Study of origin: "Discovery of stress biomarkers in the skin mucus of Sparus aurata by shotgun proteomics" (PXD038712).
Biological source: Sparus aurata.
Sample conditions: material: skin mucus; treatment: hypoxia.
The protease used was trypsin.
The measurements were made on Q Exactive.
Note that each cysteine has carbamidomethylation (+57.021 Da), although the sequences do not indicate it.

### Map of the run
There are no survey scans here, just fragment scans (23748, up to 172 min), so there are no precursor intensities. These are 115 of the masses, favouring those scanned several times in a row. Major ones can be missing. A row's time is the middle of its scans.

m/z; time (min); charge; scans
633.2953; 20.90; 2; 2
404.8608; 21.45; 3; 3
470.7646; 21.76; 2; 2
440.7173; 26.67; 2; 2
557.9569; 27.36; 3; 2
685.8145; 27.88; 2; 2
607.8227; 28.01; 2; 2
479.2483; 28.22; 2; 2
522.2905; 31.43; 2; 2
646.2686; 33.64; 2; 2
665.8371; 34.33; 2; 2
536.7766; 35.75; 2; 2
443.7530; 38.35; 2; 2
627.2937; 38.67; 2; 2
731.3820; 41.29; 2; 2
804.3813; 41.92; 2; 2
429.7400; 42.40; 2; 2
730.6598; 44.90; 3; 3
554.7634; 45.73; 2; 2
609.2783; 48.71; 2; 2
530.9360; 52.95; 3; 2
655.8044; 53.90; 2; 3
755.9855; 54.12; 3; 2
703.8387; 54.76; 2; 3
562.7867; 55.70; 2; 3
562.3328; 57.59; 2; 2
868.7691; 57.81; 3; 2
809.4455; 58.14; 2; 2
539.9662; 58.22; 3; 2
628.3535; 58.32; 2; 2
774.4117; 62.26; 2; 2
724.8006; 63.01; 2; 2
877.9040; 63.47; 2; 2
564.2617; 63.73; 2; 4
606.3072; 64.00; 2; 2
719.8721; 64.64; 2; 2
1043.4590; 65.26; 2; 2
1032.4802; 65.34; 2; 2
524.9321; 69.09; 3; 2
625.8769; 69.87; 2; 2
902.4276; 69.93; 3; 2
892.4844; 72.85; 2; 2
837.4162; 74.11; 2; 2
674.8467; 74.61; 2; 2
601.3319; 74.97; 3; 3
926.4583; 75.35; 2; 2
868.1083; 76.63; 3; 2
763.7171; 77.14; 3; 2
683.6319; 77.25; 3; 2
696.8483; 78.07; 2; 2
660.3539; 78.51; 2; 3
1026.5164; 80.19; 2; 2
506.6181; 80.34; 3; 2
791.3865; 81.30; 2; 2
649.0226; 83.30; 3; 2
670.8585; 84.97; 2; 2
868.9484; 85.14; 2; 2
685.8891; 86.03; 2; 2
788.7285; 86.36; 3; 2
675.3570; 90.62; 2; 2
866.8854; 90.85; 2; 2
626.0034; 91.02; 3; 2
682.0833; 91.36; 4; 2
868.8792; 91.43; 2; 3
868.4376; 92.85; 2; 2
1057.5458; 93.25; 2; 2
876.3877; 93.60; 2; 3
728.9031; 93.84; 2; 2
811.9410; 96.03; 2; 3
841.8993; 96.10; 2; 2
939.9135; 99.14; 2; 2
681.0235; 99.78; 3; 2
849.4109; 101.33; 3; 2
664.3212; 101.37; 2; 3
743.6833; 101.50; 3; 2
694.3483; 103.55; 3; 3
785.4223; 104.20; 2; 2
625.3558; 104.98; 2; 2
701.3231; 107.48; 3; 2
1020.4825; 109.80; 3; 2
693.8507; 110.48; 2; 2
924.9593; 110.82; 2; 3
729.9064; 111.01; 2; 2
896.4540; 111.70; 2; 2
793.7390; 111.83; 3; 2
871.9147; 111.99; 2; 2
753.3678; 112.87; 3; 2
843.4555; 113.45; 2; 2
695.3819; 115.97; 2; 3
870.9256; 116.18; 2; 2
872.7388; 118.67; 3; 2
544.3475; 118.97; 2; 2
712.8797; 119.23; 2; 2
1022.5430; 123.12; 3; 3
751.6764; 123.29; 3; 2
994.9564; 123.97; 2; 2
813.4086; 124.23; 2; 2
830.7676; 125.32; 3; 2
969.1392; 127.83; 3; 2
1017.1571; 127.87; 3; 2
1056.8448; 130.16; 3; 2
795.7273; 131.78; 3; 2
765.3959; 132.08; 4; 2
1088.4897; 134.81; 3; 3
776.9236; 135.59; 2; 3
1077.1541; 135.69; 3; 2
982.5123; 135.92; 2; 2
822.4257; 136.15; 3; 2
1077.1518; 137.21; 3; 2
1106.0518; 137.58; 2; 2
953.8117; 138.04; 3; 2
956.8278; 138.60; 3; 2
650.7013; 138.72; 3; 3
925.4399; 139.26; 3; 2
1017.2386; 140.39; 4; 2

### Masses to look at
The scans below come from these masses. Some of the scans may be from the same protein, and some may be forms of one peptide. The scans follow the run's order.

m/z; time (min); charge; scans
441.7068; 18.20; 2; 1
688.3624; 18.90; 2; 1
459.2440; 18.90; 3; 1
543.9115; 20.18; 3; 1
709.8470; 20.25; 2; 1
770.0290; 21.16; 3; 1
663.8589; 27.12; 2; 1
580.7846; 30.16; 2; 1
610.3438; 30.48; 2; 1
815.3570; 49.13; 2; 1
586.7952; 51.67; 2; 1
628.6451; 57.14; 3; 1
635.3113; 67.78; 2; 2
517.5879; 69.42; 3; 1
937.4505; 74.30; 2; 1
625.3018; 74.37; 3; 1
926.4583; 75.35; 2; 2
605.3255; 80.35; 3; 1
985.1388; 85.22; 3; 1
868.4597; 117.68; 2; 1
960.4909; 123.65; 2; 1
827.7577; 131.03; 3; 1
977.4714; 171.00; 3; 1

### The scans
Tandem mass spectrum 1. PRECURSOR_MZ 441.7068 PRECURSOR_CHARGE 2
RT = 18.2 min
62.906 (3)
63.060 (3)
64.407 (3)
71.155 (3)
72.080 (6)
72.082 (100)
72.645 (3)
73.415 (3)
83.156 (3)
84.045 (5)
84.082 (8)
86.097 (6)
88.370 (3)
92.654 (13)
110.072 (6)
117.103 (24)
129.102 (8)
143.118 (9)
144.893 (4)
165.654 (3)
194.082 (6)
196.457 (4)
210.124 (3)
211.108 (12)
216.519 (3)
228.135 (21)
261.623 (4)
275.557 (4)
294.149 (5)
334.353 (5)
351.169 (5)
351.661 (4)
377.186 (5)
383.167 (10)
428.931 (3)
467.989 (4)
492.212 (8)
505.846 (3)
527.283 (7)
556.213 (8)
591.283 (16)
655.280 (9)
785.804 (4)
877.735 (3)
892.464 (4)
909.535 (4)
Possible peptides:
  VQVDM(+15.99)M(+15.99)K (prob. 98%)
Protein: Serpin peptidase inhibitor, clade A (alpha-1 antiproteinase, antitrypsin), member 1 (SERPINA4, A0A671VHN9)
Fragment matches: y2 (294.149); y4 (556.213); y5 (655.280); b2 (228.135); y1-H2O (129.102); y3-CH4SO (377.186); y4-CH4SO (492.212); y5-CH4SO (591.283); y6-H2O^2+ (383.167); b2-H2O (210.124); b2-NH3 (211.108); Imm-V (72.082); Imm-Q-NH3 (84.045); Imm-K-NH3 (84.082)

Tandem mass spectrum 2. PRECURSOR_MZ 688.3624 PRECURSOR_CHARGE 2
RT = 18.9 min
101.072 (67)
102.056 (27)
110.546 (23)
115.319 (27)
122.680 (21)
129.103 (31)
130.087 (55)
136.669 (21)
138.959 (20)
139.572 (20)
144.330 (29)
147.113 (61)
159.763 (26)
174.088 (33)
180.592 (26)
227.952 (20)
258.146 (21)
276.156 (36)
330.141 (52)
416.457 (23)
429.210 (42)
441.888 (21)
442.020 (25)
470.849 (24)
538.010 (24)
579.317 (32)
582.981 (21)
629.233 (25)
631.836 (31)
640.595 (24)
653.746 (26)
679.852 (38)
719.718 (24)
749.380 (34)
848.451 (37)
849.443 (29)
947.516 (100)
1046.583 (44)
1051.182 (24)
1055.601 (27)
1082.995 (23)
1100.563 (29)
Possible peptides:
  NSQVVVRTSEEK (prob. 99%)
Protein: Complement C1q-like protein 4 (LOC115589657, A0A671VTN4)
Fragment matches: y1 (147.113); y2 (276.156); y6 (749.380); y7 (848.451); y8 (947.516); y9 (1046.583); b3 (330.141); b4 (429.210); b10 (1100.563); y1-H2O (129.103); y1-NH3 (130.087); y2-H2O (258.146); y10-NH3^2+ (579.317); a2 (174.088); precursor-NH3^2+ (679.852); Imm-Q (101.072); Imm-E (102.056)

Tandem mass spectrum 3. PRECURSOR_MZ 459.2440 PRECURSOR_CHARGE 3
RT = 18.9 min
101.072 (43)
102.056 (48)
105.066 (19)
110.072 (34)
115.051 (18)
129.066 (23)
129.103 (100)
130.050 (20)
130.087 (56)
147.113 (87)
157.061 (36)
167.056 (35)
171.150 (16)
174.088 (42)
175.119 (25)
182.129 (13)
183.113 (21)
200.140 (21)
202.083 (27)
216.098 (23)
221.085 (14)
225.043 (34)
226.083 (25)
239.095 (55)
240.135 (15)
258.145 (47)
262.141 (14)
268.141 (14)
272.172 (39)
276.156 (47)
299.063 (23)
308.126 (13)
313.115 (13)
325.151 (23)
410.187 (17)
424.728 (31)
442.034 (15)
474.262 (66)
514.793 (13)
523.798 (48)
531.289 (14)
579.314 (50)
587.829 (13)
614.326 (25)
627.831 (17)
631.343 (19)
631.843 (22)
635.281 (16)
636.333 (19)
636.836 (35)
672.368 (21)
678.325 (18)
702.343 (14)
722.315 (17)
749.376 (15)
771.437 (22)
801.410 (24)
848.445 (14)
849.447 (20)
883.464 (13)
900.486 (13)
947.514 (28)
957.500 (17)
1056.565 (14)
Same neutral mass as scan 2, in a different charge state and at about the same time. The peaks in common include scan 2's y1, y2, y6, y7 and y8.
Possible peptides:
  NSQVVVRTSEEK (prob. 99%)
Protein: Complement C1q-like protein 4 (LOC115589657, A0A671VTN4)
Fragment matches: y1 (147.113); y2 (276.156); y6 (749.376); y7 (848.445); y7^2+ (424.728); y8 (947.514); y8^2+ (474.262); y9^2+ (523.798); y10^2+ (587.829); y11^2+ (631.343); b2 (202.083); y1-H2O (129.103); y1-NH3 (130.087); y2-H2O (258.145); y9-H2O^2+ (514.793); y10-NH3^2+ (579.314); b3-NH3 (313.115); a2 (174.088); Imm-Q (101.072); Imm-E (102.056); y11^2+ isotope (631.843)

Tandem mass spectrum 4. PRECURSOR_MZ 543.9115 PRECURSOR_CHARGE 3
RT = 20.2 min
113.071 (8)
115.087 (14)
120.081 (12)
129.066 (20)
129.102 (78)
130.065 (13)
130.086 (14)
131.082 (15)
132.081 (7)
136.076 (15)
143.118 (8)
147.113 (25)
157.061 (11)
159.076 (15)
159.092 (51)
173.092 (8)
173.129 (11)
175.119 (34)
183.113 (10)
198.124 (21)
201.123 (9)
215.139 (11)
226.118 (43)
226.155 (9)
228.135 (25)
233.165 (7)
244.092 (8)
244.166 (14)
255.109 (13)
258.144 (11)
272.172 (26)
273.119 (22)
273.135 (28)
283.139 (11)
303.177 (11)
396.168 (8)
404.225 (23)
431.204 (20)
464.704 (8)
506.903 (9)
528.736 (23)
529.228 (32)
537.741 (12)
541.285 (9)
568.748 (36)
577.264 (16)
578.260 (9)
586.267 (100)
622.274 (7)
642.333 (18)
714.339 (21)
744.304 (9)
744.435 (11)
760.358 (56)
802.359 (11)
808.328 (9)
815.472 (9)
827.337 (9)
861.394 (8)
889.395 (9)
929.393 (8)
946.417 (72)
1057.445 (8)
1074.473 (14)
Possible peptides:
  ASNWPQGSCTHTQR (prob. 99%)
Protein: Fucolectin tachylectin-4 pentraxin-1 domain-containing protein (A0A671TM06)
Fragment matches: y1 (175.119); y2 (303.177); y3 (404.225); y4 (541.285); y5 (642.333); y6 (802.359); y7 (889.395); y8 (946.417); y9 (1074.473); y9^2+ (537.741); y10^2+ (586.267); b2 (159.076); b3 (273.119); y8-NH3 (929.393); y8-H2O^2+ (464.704); y9-NH3 (1057.445); y9-H2O^2+ (528.736); y9-NH3^2+ (529.228); y10-H2O^2+ (577.264); b3-H2O (255.109); a2 (131.082); internal PQ-CO (198.124); internal PQ (226.118); internal PQG (283.139); Imm-W (159.092)

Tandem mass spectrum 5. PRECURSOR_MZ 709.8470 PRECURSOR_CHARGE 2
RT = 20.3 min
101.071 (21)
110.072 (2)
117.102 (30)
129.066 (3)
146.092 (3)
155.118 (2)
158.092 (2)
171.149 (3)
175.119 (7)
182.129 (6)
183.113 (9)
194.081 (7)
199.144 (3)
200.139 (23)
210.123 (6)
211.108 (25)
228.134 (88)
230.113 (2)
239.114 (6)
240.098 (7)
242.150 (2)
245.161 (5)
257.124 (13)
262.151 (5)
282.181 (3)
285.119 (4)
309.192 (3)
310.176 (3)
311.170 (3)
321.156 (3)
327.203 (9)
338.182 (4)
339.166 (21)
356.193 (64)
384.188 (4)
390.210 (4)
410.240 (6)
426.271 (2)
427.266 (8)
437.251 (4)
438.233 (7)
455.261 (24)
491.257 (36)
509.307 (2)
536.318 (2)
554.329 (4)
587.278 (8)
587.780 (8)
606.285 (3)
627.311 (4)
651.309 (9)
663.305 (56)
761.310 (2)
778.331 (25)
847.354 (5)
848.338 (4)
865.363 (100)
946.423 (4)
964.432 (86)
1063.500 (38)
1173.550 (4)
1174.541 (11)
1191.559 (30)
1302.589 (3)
Possible peptides:
  VQQVVSDGDTQSR (prob. 99%)
Protein: RRM domain-containing protein (LOC115591047, A0A671TNQ9)
Fragment matches: y1 (175.119); y2 (262.151); y3 (390.210); y4 (491.257); y5 (606.285); y6 (663.305); y7 (778.331); y8 (865.363); y9 (964.432); y10 (1063.500); y11 (1191.559); b2 (228.134); b3 (356.193); b4 (455.261); b5 (554.329); y1-NH3 (158.092); y7-NH3 (761.310); y8-H2O (847.354); y8-NH3 (848.338); y9-H2O (946.423); y11-H2O (1173.550); y11-NH3 (1174.541); y11-H2O^2+ (587.278); y12-NH3 (1302.589); y12-H2O^2+ (651.309); b2-H2O (210.123); b2-NH3 (211.108); b3-H2O (338.182); b3-NH3 (339.166); b4-H2O (437.251); b4-NH3 (438.233); b5-H2O (536.318); a2 (200.139); a4 (427.266); internal VV-CO (171.149); internal VV (199.144); internal TQ (230.113); internal QQ (257.124); internal QVV (327.203); Imm-Q (101.071); y11-H2O^2+ isotope (587.780)

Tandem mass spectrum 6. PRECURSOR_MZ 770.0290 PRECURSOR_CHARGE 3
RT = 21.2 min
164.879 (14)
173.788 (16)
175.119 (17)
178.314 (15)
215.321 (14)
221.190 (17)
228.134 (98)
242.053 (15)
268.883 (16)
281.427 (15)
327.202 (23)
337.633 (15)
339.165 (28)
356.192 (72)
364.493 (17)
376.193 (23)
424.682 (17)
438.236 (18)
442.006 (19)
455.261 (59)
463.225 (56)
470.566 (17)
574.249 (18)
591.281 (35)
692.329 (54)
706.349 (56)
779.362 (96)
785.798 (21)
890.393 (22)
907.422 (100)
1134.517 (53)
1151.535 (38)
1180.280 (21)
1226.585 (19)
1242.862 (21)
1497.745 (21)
Possible peptides:
  VQQVVSDGDTQ(+0.98)SRQSTQSSNR (prob. 50%)
  VQQVVSDGDTQSRQ(+0.98)STQSSNR (prob. 35%)
  VQQVVSDGDTQSRQSTQSSNR as its M+1 isotope (prob. 5%)
Protein: RRM domain-containing protein (LOC115591047, A0A671TNQ9)
Fragment matches under the best match: y1 (175.119); y3 (376.193); y4 (463.225); y5 (591.281); y6 (692.329); y7 (779.362); y8 (907.422); b2 (228.134); b3 (356.192); b4 (455.261); y8-NH3 (890.393); b3-NH3 (339.165); b4-NH3 (438.236); internal QVV (327.202)

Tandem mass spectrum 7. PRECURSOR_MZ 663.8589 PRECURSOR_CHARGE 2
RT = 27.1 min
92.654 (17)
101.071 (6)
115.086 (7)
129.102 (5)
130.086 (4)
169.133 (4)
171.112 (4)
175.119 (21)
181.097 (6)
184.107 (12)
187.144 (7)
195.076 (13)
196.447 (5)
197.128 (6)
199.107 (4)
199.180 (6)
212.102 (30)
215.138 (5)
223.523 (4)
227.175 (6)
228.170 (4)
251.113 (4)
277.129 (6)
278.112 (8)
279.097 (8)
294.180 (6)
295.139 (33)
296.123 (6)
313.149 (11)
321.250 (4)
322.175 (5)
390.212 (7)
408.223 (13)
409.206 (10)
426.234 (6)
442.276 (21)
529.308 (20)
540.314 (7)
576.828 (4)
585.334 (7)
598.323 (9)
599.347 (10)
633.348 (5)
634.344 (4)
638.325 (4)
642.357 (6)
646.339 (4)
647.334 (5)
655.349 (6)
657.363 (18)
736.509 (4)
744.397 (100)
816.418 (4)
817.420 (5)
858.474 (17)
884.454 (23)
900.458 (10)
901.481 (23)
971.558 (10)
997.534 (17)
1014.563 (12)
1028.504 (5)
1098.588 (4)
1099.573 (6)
Possible peptides: not identified

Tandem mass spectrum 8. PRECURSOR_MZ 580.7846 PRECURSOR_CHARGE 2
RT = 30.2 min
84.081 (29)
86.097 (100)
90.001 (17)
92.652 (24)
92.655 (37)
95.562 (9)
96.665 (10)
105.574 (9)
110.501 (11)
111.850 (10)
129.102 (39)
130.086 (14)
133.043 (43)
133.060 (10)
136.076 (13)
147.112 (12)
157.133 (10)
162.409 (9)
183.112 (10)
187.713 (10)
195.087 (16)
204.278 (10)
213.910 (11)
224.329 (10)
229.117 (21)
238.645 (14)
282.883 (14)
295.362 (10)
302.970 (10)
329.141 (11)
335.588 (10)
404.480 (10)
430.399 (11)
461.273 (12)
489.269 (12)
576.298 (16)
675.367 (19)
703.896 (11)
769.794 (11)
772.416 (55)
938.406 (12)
Possible peptides:
  IDCPVDGSAVK (prob. 99%)
Protein: Myosin tail domain-containing protein (LOC115593208, A0A671VLB5)
Fragment matches: y1 (147.112); y5 (461.273); y6 (576.298); y7 (675.367); y8 (772.416); b2 (229.117); y1-H2O (129.102); y1-NH3 (130.086); Imm-K-NH3 (84.081); Imm-L/I (86.097); Imm-C(cam) (133.043)

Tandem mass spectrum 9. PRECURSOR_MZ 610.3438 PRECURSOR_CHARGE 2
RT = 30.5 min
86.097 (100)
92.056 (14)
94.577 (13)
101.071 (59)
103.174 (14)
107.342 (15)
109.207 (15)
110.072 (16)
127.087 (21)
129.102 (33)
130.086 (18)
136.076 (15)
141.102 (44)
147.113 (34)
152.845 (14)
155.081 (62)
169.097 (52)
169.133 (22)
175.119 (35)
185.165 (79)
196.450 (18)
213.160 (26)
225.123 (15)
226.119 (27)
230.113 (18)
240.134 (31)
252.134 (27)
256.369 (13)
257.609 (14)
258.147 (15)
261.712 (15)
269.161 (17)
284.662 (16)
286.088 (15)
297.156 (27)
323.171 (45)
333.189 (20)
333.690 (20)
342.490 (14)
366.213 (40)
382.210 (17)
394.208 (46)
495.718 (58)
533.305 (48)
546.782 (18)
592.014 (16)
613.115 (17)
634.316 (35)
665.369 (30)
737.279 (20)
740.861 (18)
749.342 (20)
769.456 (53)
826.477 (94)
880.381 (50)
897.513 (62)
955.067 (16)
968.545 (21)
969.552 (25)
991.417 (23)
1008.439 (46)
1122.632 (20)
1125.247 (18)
Possible peptides:
  PGPAAGPVQQGLK (prob. 99%)
Protein: Importin 9 (IPO9, A0A671XL07)
Fragment matches: y1 (147.113); y7 (769.456); y8 (826.477); y9 (897.513); y10 (968.545); y11^2+ (533.305); y12 (1122.632); b2 (155.081); b3 (252.134); b4 (323.171); b5 (394.208); y1-H2O (129.102); y1-NH3 (130.086); a2 (127.087); a5 (366.213); internal GPA (226.119); internal PAA (240.134); internal GPAA (297.156); internal GPVQ (382.210); Imm-L/I (86.097); Imm-Q (101.071); y10 isotope (969.552)

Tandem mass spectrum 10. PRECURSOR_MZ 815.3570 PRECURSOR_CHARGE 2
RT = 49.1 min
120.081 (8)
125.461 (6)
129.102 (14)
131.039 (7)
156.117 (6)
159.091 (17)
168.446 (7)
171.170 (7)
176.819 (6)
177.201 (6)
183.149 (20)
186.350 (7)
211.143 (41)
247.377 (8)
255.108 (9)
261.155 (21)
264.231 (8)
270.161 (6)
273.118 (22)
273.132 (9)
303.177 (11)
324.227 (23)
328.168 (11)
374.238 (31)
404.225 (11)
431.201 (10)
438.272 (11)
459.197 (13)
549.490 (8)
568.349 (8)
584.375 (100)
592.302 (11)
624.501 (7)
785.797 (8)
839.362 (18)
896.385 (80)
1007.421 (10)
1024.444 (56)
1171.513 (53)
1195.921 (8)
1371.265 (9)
Possible peptides:
  ASNWFQGSCSTTQR (prob. 99%)
Protein: Fucolectin tachylectin-4 pentraxin-1 domain-containing protein (A0A671TM06)
Fragment matches: y2 (303.177); y3 (404.225); y5 (592.302); y7 (839.362); y8 (896.385); y9 (1024.444); y10 (1171.513); b3 (273.118); b4 (459.197); y9-NH3 (1007.421); b3-H2O (255.108); a4 (431.201); Imm-F (120.081); Imm-W (159.091)

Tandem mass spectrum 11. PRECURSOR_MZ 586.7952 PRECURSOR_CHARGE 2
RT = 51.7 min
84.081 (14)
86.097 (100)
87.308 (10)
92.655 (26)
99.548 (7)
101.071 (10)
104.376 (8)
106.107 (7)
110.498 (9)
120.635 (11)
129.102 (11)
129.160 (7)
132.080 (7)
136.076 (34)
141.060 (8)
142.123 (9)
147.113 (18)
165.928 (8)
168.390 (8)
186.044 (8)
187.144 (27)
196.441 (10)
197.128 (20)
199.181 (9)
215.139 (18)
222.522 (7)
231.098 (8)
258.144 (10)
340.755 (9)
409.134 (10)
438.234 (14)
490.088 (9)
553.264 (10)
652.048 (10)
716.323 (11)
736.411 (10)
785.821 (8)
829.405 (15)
Possible peptides:
  LTELYDYQK (prob. 99%)
Protein: Prolyl endopeptidase (LOC115579481, A0A671VWZ2)
Fragment matches: y1 (147.113); y3 (438.234); y4 (553.264); y5 (716.323); y6 (829.405); b2 (215.139); y1-H2O (129.102); y2-NH3 (258.144); b2-H2O (197.128); a2 (187.144); internal TE (231.098); Imm-K-NH3 (84.081); Imm-L/I (86.097); Imm-Q (101.071); Imm-Y (136.076)

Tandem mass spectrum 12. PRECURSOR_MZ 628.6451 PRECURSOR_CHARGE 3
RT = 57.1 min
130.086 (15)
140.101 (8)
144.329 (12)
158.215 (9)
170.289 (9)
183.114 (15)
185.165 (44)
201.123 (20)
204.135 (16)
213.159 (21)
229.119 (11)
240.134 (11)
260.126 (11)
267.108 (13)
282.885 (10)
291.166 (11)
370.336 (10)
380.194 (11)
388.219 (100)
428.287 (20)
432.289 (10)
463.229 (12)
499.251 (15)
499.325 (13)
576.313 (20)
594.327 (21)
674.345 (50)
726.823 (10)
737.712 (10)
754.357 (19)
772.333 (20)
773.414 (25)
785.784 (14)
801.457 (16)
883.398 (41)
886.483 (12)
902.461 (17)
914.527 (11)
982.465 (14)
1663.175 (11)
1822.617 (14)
Possible peptides:
  EHLTLCEVEVTGQPSGK (prob. 99%)
Protein: Fucolectin tachylectin-4 pentraxin-1 domain-containing protein (A0A671TM06)
Fragment matches: y2 (204.135); y3 (291.166); y4 (388.219); y7 (674.345); y8 (773.414); y9 (902.461); b2 (267.108); b3 (380.194); b5 (594.327); b6 (754.357); b7 (883.398); b8 (982.465); y1-NH3 (130.086); y5-NH3 (499.251); b4-H2O (463.229); b5-H2O (576.313); internal VT-H2O (183.114); internal VT (201.123); internal EV (229.119)

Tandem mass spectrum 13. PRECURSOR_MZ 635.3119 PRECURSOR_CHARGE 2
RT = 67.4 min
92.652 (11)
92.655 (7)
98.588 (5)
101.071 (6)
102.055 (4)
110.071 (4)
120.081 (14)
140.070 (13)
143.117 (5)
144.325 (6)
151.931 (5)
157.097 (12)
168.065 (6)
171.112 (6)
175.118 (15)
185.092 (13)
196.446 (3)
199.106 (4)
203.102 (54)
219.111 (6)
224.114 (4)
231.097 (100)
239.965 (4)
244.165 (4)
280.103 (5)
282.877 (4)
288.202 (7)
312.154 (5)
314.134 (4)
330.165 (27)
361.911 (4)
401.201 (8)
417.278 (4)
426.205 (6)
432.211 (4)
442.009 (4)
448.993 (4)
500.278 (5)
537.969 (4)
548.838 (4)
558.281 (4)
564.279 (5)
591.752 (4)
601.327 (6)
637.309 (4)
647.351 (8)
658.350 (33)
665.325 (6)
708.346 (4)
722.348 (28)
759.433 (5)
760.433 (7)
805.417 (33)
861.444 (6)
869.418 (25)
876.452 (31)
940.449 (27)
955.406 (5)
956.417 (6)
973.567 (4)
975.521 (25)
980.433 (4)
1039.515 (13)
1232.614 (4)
Possible peptides:
  TEVAFGTM(+15.99)LER (prob. 99%)
Protein: Complement C1q-like protein 4 (LOC115589657, A0A671VTN4)
Fragment matches: y1 (175.118); y4 (564.279); y5 (665.325); y6 (722.348); y7 (869.418); y8 (940.449); y9 (1039.515); b2 (231.097); b3 (330.165); b4 (401.201); y4-CH4SO (500.278); y5-CH4SO (601.327); y6-CH4SO (658.350); y7-CH4SO (805.417); y7-H2O^2+ (426.205); y8-CH4SO (876.452); y9-CH4SO (975.521); b3-H2O (312.154); a2 (203.102); internal VA-CO (143.117); internal VA (171.112); internal AF (219.111); Imm-E (102.055); Imm-F (120.081)

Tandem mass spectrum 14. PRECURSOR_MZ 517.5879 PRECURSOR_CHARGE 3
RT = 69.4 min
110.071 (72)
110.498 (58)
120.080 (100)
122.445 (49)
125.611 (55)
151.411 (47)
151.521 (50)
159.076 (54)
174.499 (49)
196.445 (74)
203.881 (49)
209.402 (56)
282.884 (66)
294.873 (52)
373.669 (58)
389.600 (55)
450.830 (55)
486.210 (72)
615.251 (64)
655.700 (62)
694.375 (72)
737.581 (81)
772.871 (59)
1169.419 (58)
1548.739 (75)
Possible peptides:
  HYNAELESVDFVK (prob. 90%)
Protein: Serpin B6 (LOC115569725, A0A671Z396)
Fragment matches: y6 (694.375); b4 (486.210); b5 (615.251); Imm-H (110.071); Imm-F (120.080)

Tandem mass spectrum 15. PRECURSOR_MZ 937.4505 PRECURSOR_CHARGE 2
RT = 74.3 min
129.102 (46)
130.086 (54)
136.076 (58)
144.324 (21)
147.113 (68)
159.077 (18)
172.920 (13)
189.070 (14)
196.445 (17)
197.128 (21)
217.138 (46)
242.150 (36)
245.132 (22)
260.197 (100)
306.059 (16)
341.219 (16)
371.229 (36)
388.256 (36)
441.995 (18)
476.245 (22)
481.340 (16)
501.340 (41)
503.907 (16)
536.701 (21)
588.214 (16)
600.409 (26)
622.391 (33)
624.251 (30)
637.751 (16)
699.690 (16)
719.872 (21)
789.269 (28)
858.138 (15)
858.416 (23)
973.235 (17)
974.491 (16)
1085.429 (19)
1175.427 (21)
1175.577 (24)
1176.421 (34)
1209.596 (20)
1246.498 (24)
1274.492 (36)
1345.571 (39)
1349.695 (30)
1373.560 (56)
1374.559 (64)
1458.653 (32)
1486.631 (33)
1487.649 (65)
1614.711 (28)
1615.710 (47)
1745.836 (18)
Possible peptides:
  ASYDTNDSGGNAVVLQLK, carrying a sodium ion in place of a proton (+21.982 Da) at an undetermined site (prob. 40%)
Protein: Complement C1q-like protein 4 (LOC115589657, A0A671VTN4), if the peptide is right
Fragment matches: y1 (147.113); y2 (260.197); y3 (388.256); y4 (501.340); y5 (600.409); y16^2+ (858.416); b2 (159.077); b7 (789.269); b12 (1175.427); b13 (1274.492); b14 (1373.560); b16 (1614.711); y1-H2O (129.102); y1-NH3 (130.086); y3-NH3 (371.229); a13 (1246.498); a14 (1345.571); internal LQ (242.150); internal VLQ (341.219); Imm-Y (136.076); b14 isotope (1374.559); b16 isotope (1615.710)

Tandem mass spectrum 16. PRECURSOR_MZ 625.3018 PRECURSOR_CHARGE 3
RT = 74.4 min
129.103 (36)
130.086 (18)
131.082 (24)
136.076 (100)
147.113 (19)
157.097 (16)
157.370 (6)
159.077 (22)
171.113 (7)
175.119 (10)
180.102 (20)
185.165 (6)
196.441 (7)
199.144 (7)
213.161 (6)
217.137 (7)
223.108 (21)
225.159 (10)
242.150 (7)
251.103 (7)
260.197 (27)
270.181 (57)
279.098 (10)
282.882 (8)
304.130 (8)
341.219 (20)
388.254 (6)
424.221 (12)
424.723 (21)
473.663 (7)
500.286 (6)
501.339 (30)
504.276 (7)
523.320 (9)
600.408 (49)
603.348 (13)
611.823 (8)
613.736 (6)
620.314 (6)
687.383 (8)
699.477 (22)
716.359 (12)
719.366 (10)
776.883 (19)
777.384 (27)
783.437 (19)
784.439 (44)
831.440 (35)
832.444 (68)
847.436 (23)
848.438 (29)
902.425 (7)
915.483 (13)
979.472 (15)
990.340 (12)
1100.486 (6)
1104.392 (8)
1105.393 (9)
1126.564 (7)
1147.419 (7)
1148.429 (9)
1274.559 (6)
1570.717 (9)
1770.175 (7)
Possible peptides:
  ASYDTNDSGGNAVVLQLK + a sodium ion in place of a proton (+21.982 Da) (site open) (prob. 90%)
Protein: Complement C1q-like protein 4 (LOC115589657, A0A671VTN4)
Fragment matches: y1 (147.113); y2 (260.197); y3 (388.254); y4 (501.339); y5 (600.408); y6 (699.477); y12^2+ (611.823); y14^2+ (719.366); y15^2+ (776.883); b2 (159.077); b10 (990.340); b11 (1104.392); y1-H2O (129.103); y1-NH3 (130.086); b3-H2O (304.130); a2 (131.082); internal AVV (270.181); internal VLQ (341.219); Imm-Y (136.076); y15^2+ isotope (777.384); b11 isotope (1105.393)

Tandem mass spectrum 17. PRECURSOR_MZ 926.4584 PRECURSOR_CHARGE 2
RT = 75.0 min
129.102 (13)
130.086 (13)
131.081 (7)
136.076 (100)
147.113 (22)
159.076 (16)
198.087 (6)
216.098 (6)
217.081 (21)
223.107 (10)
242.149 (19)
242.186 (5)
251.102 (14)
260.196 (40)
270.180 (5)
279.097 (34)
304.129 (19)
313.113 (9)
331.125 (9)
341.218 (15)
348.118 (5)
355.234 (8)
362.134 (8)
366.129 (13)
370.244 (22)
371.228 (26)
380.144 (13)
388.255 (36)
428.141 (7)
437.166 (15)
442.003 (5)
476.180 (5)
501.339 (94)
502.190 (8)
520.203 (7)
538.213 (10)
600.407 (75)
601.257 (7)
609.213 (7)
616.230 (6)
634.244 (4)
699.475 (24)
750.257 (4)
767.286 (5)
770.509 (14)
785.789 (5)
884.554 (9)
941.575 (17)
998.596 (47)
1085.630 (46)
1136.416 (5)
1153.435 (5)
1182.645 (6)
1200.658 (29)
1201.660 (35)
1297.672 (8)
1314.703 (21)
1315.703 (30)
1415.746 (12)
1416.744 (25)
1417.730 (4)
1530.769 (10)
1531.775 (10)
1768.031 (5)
Against scan 16, this peptide measures about 21.98 Da lighter. The peaks in common include that scan's b2, y1, y2, y3, y4, y5 and y6.
Possible peptides:
  ASYDTNDSGGNAVVLQLK (prob. 99%)
Protein: Complement C1q-like protein 4 (LOC115589657, A0A671VTN4)
Fragment matches: y1 (147.113); y2 (260.196); y3 (388.255); y4 (501.339); y5 (600.407); y6 (699.475); y7 (770.509); y8 (884.554); y9 (941.575); y10 (998.596); y11 (1085.630); y12 (1200.658); y13 (1314.703); y14 (1415.746); y15 (1530.769); b2 (159.076); b4 (437.166); b5 (538.213); b7 (767.286); b12 (1153.435); y1-H2O (129.102); y1-NH3 (130.086); y2-H2O (242.186); y3-H2O (370.244); y3-NH3 (371.228); y12-H2O (1182.645); y13-NH3 (1297.672); b3-H2O (304.129); b5-H2O (520.203); b6-H2O (634.244); b7-NH3 (750.257); b12-NH3 (1136.416); a2 (131.081); internal TN-H2O (198.087); internal TN (216.098); internal DT (217.081); internal SY-CO (223.107); internal LQ (242.149); internal SY (251.102); internal AVV (270.180); internal YD (279.097); internal DTN-H2O (313.113); internal DTN (331.125); internal VLQ (341.218); internal SYD-H2O (348.118); internal LQL (355.234); internal YDT-H2O (362.134); internal SYD (366.129); internal YDT (380.144); Imm-Y (136.076); y12 isotope (1201.660); y13 isotope (1315.703); y15 isotope (1531.775)

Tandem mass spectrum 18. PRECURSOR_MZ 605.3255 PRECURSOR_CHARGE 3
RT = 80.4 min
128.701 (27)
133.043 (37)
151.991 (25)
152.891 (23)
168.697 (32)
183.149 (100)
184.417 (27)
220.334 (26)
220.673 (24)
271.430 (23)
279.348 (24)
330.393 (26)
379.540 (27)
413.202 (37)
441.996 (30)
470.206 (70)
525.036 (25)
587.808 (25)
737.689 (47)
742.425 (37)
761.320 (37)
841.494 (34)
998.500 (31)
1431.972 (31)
Possible peptides:
  LDRPFLVVICEHSTK (prob. 60%)
Protein: Serpin peptidase inhibitor, clade A (alpha-1 antiproteinase, antitrypsin), member 1 (SERPINA4, A0A671VHN9), if the peptide is right
Fragment matches: y6 (761.320); b6 (742.425); b7 (841.494); Imm-C(cam) (133.043)

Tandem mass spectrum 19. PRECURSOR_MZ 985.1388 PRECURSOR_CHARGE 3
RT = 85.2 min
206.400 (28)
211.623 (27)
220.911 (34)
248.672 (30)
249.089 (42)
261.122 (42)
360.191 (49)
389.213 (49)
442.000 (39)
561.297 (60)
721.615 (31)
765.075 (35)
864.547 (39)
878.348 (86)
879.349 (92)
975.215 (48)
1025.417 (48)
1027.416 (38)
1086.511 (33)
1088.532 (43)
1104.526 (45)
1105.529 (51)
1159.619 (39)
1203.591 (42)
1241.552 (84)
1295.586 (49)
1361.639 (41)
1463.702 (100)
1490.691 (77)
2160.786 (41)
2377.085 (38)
Possible peptides:
  TSQNFEAAREQVEPYVQQASETANQK (prob. 90%)
Protein: Apolipoprotein Eb (apoeb, A0A2R2UKZ3)
Fragment matches: y3 (389.213); y5 (561.297); y10 (1104.526); y11 (1203.591); y13 (1463.702); y19^2+ (1088.532); b12 (1361.639); b13 (1490.691); y10-H2O (1086.511); internal PYV (360.191); y10 isotope (1105.529)

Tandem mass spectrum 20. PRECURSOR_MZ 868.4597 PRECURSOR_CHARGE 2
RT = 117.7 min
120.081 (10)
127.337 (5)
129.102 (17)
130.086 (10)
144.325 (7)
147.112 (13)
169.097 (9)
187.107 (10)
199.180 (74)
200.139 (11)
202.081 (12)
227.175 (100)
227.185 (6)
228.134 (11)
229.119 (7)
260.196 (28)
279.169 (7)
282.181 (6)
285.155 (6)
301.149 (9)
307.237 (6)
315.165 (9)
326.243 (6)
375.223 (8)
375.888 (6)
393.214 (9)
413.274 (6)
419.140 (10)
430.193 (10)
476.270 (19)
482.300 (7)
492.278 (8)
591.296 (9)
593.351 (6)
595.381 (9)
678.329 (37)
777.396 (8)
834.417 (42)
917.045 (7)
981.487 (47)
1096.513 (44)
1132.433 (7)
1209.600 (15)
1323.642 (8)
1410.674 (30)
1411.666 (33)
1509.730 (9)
Possible peptides:
  LLVSNLDFGVSDTDIK (prob. 99%)
Protein: RRM domain-containing protein (LOC115591047, A0A671TNQ9)
Fragment matches: y1 (147.112); y2 (260.196); y3 (375.223); y4 (476.270); y5 (591.296); y6 (678.329); y7 (777.396); y8 (834.417); y9 (981.487); y10 (1096.513); y11 (1209.600); y12 (1323.642); y13 (1410.674); y14 (1509.730); b2 (227.175); b3 (326.243); b4 (413.274); y1-H2O (129.102); y1-NH3 (130.086); a2 (199.180); internal VS-H2O (169.097); internal VS (187.107); internal NL-CO (200.139); internal SN (202.081); internal NL (228.134); internal LD (229.119); internal VSN (301.149); internal SNL (315.165); internal SDTD (419.140); internal SNLD (430.193); Imm-F (120.081); y13 isotope (1411.666)

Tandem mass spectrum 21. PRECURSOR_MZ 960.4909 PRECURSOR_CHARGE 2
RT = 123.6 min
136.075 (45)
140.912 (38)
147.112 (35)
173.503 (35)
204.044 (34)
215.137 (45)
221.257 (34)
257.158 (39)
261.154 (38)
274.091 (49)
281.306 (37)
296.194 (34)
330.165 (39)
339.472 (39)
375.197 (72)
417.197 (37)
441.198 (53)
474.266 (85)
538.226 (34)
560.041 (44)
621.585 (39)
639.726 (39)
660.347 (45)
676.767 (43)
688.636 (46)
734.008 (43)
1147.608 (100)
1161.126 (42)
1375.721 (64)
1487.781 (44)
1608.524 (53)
Possible peptides:
  SDLTQDISTSVLWVNNK (prob. 99%)
Protein: Glycine N-methyltransferase (GNMT, A0A671WPK4)
Fragment matches: y1 (147.112); y2 (261.154); y3 (375.197); y4 (474.266); y5 (660.347); y10 (1147.608); y12 (1375.721); b4 (417.197); internal DLT (330.165)

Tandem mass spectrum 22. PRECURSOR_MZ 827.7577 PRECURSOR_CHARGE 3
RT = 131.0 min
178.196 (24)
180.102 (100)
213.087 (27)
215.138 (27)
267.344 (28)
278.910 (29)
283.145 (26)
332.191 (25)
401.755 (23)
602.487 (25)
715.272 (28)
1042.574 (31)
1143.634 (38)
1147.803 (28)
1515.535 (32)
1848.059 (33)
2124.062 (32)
Possible peptides:
  LM(+15.99)PYTETSTGQLTQDLQLLANK (prob. 60%)
Protein: Apolipoprotein Eb (apoeb, A0A2R2UKZ3), if the peptide is right
Fragment matches: y3 (332.191); y9 (1042.574); y10 (1143.634); y19 (2124.062)

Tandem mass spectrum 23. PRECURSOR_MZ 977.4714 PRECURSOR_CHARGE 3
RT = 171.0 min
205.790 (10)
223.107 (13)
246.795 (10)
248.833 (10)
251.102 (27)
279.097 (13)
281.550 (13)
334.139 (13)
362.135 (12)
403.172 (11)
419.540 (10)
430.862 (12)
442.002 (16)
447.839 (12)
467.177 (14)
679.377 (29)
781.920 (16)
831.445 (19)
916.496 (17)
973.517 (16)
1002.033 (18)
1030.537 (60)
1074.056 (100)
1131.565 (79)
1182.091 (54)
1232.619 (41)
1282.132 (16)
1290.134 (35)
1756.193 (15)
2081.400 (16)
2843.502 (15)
Possible peptides:
  TSYDTTDSGGNAVVLQLEERDEVYLR (prob. 90%)
Protein: a variant or close relative of Complement C1q-like protein 4 (LOC115589657, A0A671VTN4)
Fragment matches: y5 (679.377); y12^2+ (781.920); y13^2+ (831.445); y15^2+ (916.496); y16^2+ (973.517); y17^2+ (1002.033); y18^2+ (1030.537); y19^2+ (1074.056); y20^2+ (1131.565); y21^2+ (1182.091); y22^2+ (1232.619); y23^2+ (1290.134); b4 (467.177); b3-H2O (334.139); internal SY-CO (223.107); internal SY (251.102); internal YD (279.097)

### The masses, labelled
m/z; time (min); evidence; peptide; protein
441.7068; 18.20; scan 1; VQVDM(+15.99)M(+15.99)K; SERPINA4
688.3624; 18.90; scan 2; NSQVVVRTSEEK; Complement C1q-like protein 4 (A0A671VTN4)
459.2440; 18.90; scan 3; NSQVVVRTSEEK; Complement C1q-like protein 4 (A0A671VTN4)
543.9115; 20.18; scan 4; ASNWPQGSCTHTQR; Fucolectin tachylectin-4 pentraxin-1 domain-containing protein (A0A671TM06)
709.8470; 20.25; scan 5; VQQVVSDGDTQSR; RRM domain-containing protein (A0A671TNQ9)
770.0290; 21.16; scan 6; VQQVVSDGDTQ(+0.98)SRQSTQSSNR (uncertain); RRM domain-containing protein (A0A671TNQ9)
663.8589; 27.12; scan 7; unassigned; -
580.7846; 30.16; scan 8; IDCPVDGSAVK; Myosin tail domain-containing protein (A0A671VLB5)
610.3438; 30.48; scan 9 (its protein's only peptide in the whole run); PGPAAGPVQQGLK; IPO9 (rests on one peptide)
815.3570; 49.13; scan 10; ASNWFQGSCSTTQR; Fucolectin tachylectin-4 pentraxin-1 domain-containing protein (A0A671TM06)
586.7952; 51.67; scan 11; LTELYDYQK; Prolyl endopeptidase (A0A671VWZ2)
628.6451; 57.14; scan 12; EHLTLCEVEVTGQPSGK; Fucolectin tachylectin-4 pentraxin-1 domain-containing protein (A0A671TM06)
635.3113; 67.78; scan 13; TEVAFGTM(+15.99)LER; Complement C1q-like protein 4 (A0A671VTN4)
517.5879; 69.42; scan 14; HYNAELESVDFVK; Serpin B6 (A0A671Z396)
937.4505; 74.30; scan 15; ASYDTNDSGGNAVVLQLK with a sodium ion in place of a proton (+21.982 Da); the site is not settled (only a guess); Complement C1q-like protein 4 (A0A671VTN4), if the peptide is right
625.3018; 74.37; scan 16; ASYDTNDSGGNAVVLQLK with a sodium ion in place of a proton (+21.982 Da) (unlocalised); Complement C1q-like protein 4 (A0A671VTN4)
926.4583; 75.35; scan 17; ASYDTNDSGGNAVVLQLK; Complement C1q-like protein 4 (A0A671VTN4)
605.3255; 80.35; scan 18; LDRPFLVVICEHSTK (uncertain); SERPINA4, if the peptide is right
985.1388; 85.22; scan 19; TSQNFEAAREQVEPYVQQASETANQK; apoeb
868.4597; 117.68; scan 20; LLVSNLDFGVSDTDIK; RRM domain-containing protein (A0A671TNQ9)
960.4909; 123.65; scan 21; SDLTQDISTSVLWVNNK; GNMT
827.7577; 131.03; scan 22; LM(+15.99)PYTETSTGQLTQDLQLLANK (uncertain); apoeb, if the peptide is right
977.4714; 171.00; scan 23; TSYDTTDSGGNAVVLQLEERDEVYLR; a variant or close relative of Complement C1q-like protein 4 (A0A671VTN4)

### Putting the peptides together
- Scans 2, 3, 13, 16, 17 and 23: 4 peptides of Complement C1q-like protein 4 (LOC115589657, A0A671VTN4) or of its close relatives. Scan 15 may belong here too.
- Scans 4, 10 and 12: 3 peptides of Fucolectin tachylectin-4 pentraxin-1 domain-containing protein (A0A671TM06). These scans cover residues 51-64, 150-166 and 200-213 of its 323 residues.
- Scans 5, 6 and 20: 3 peptides of RRM domain-containing protein (LOC115591047, A0A671TNQ9). These scans cover residues 103-118 and 173-193 of its 264 residues.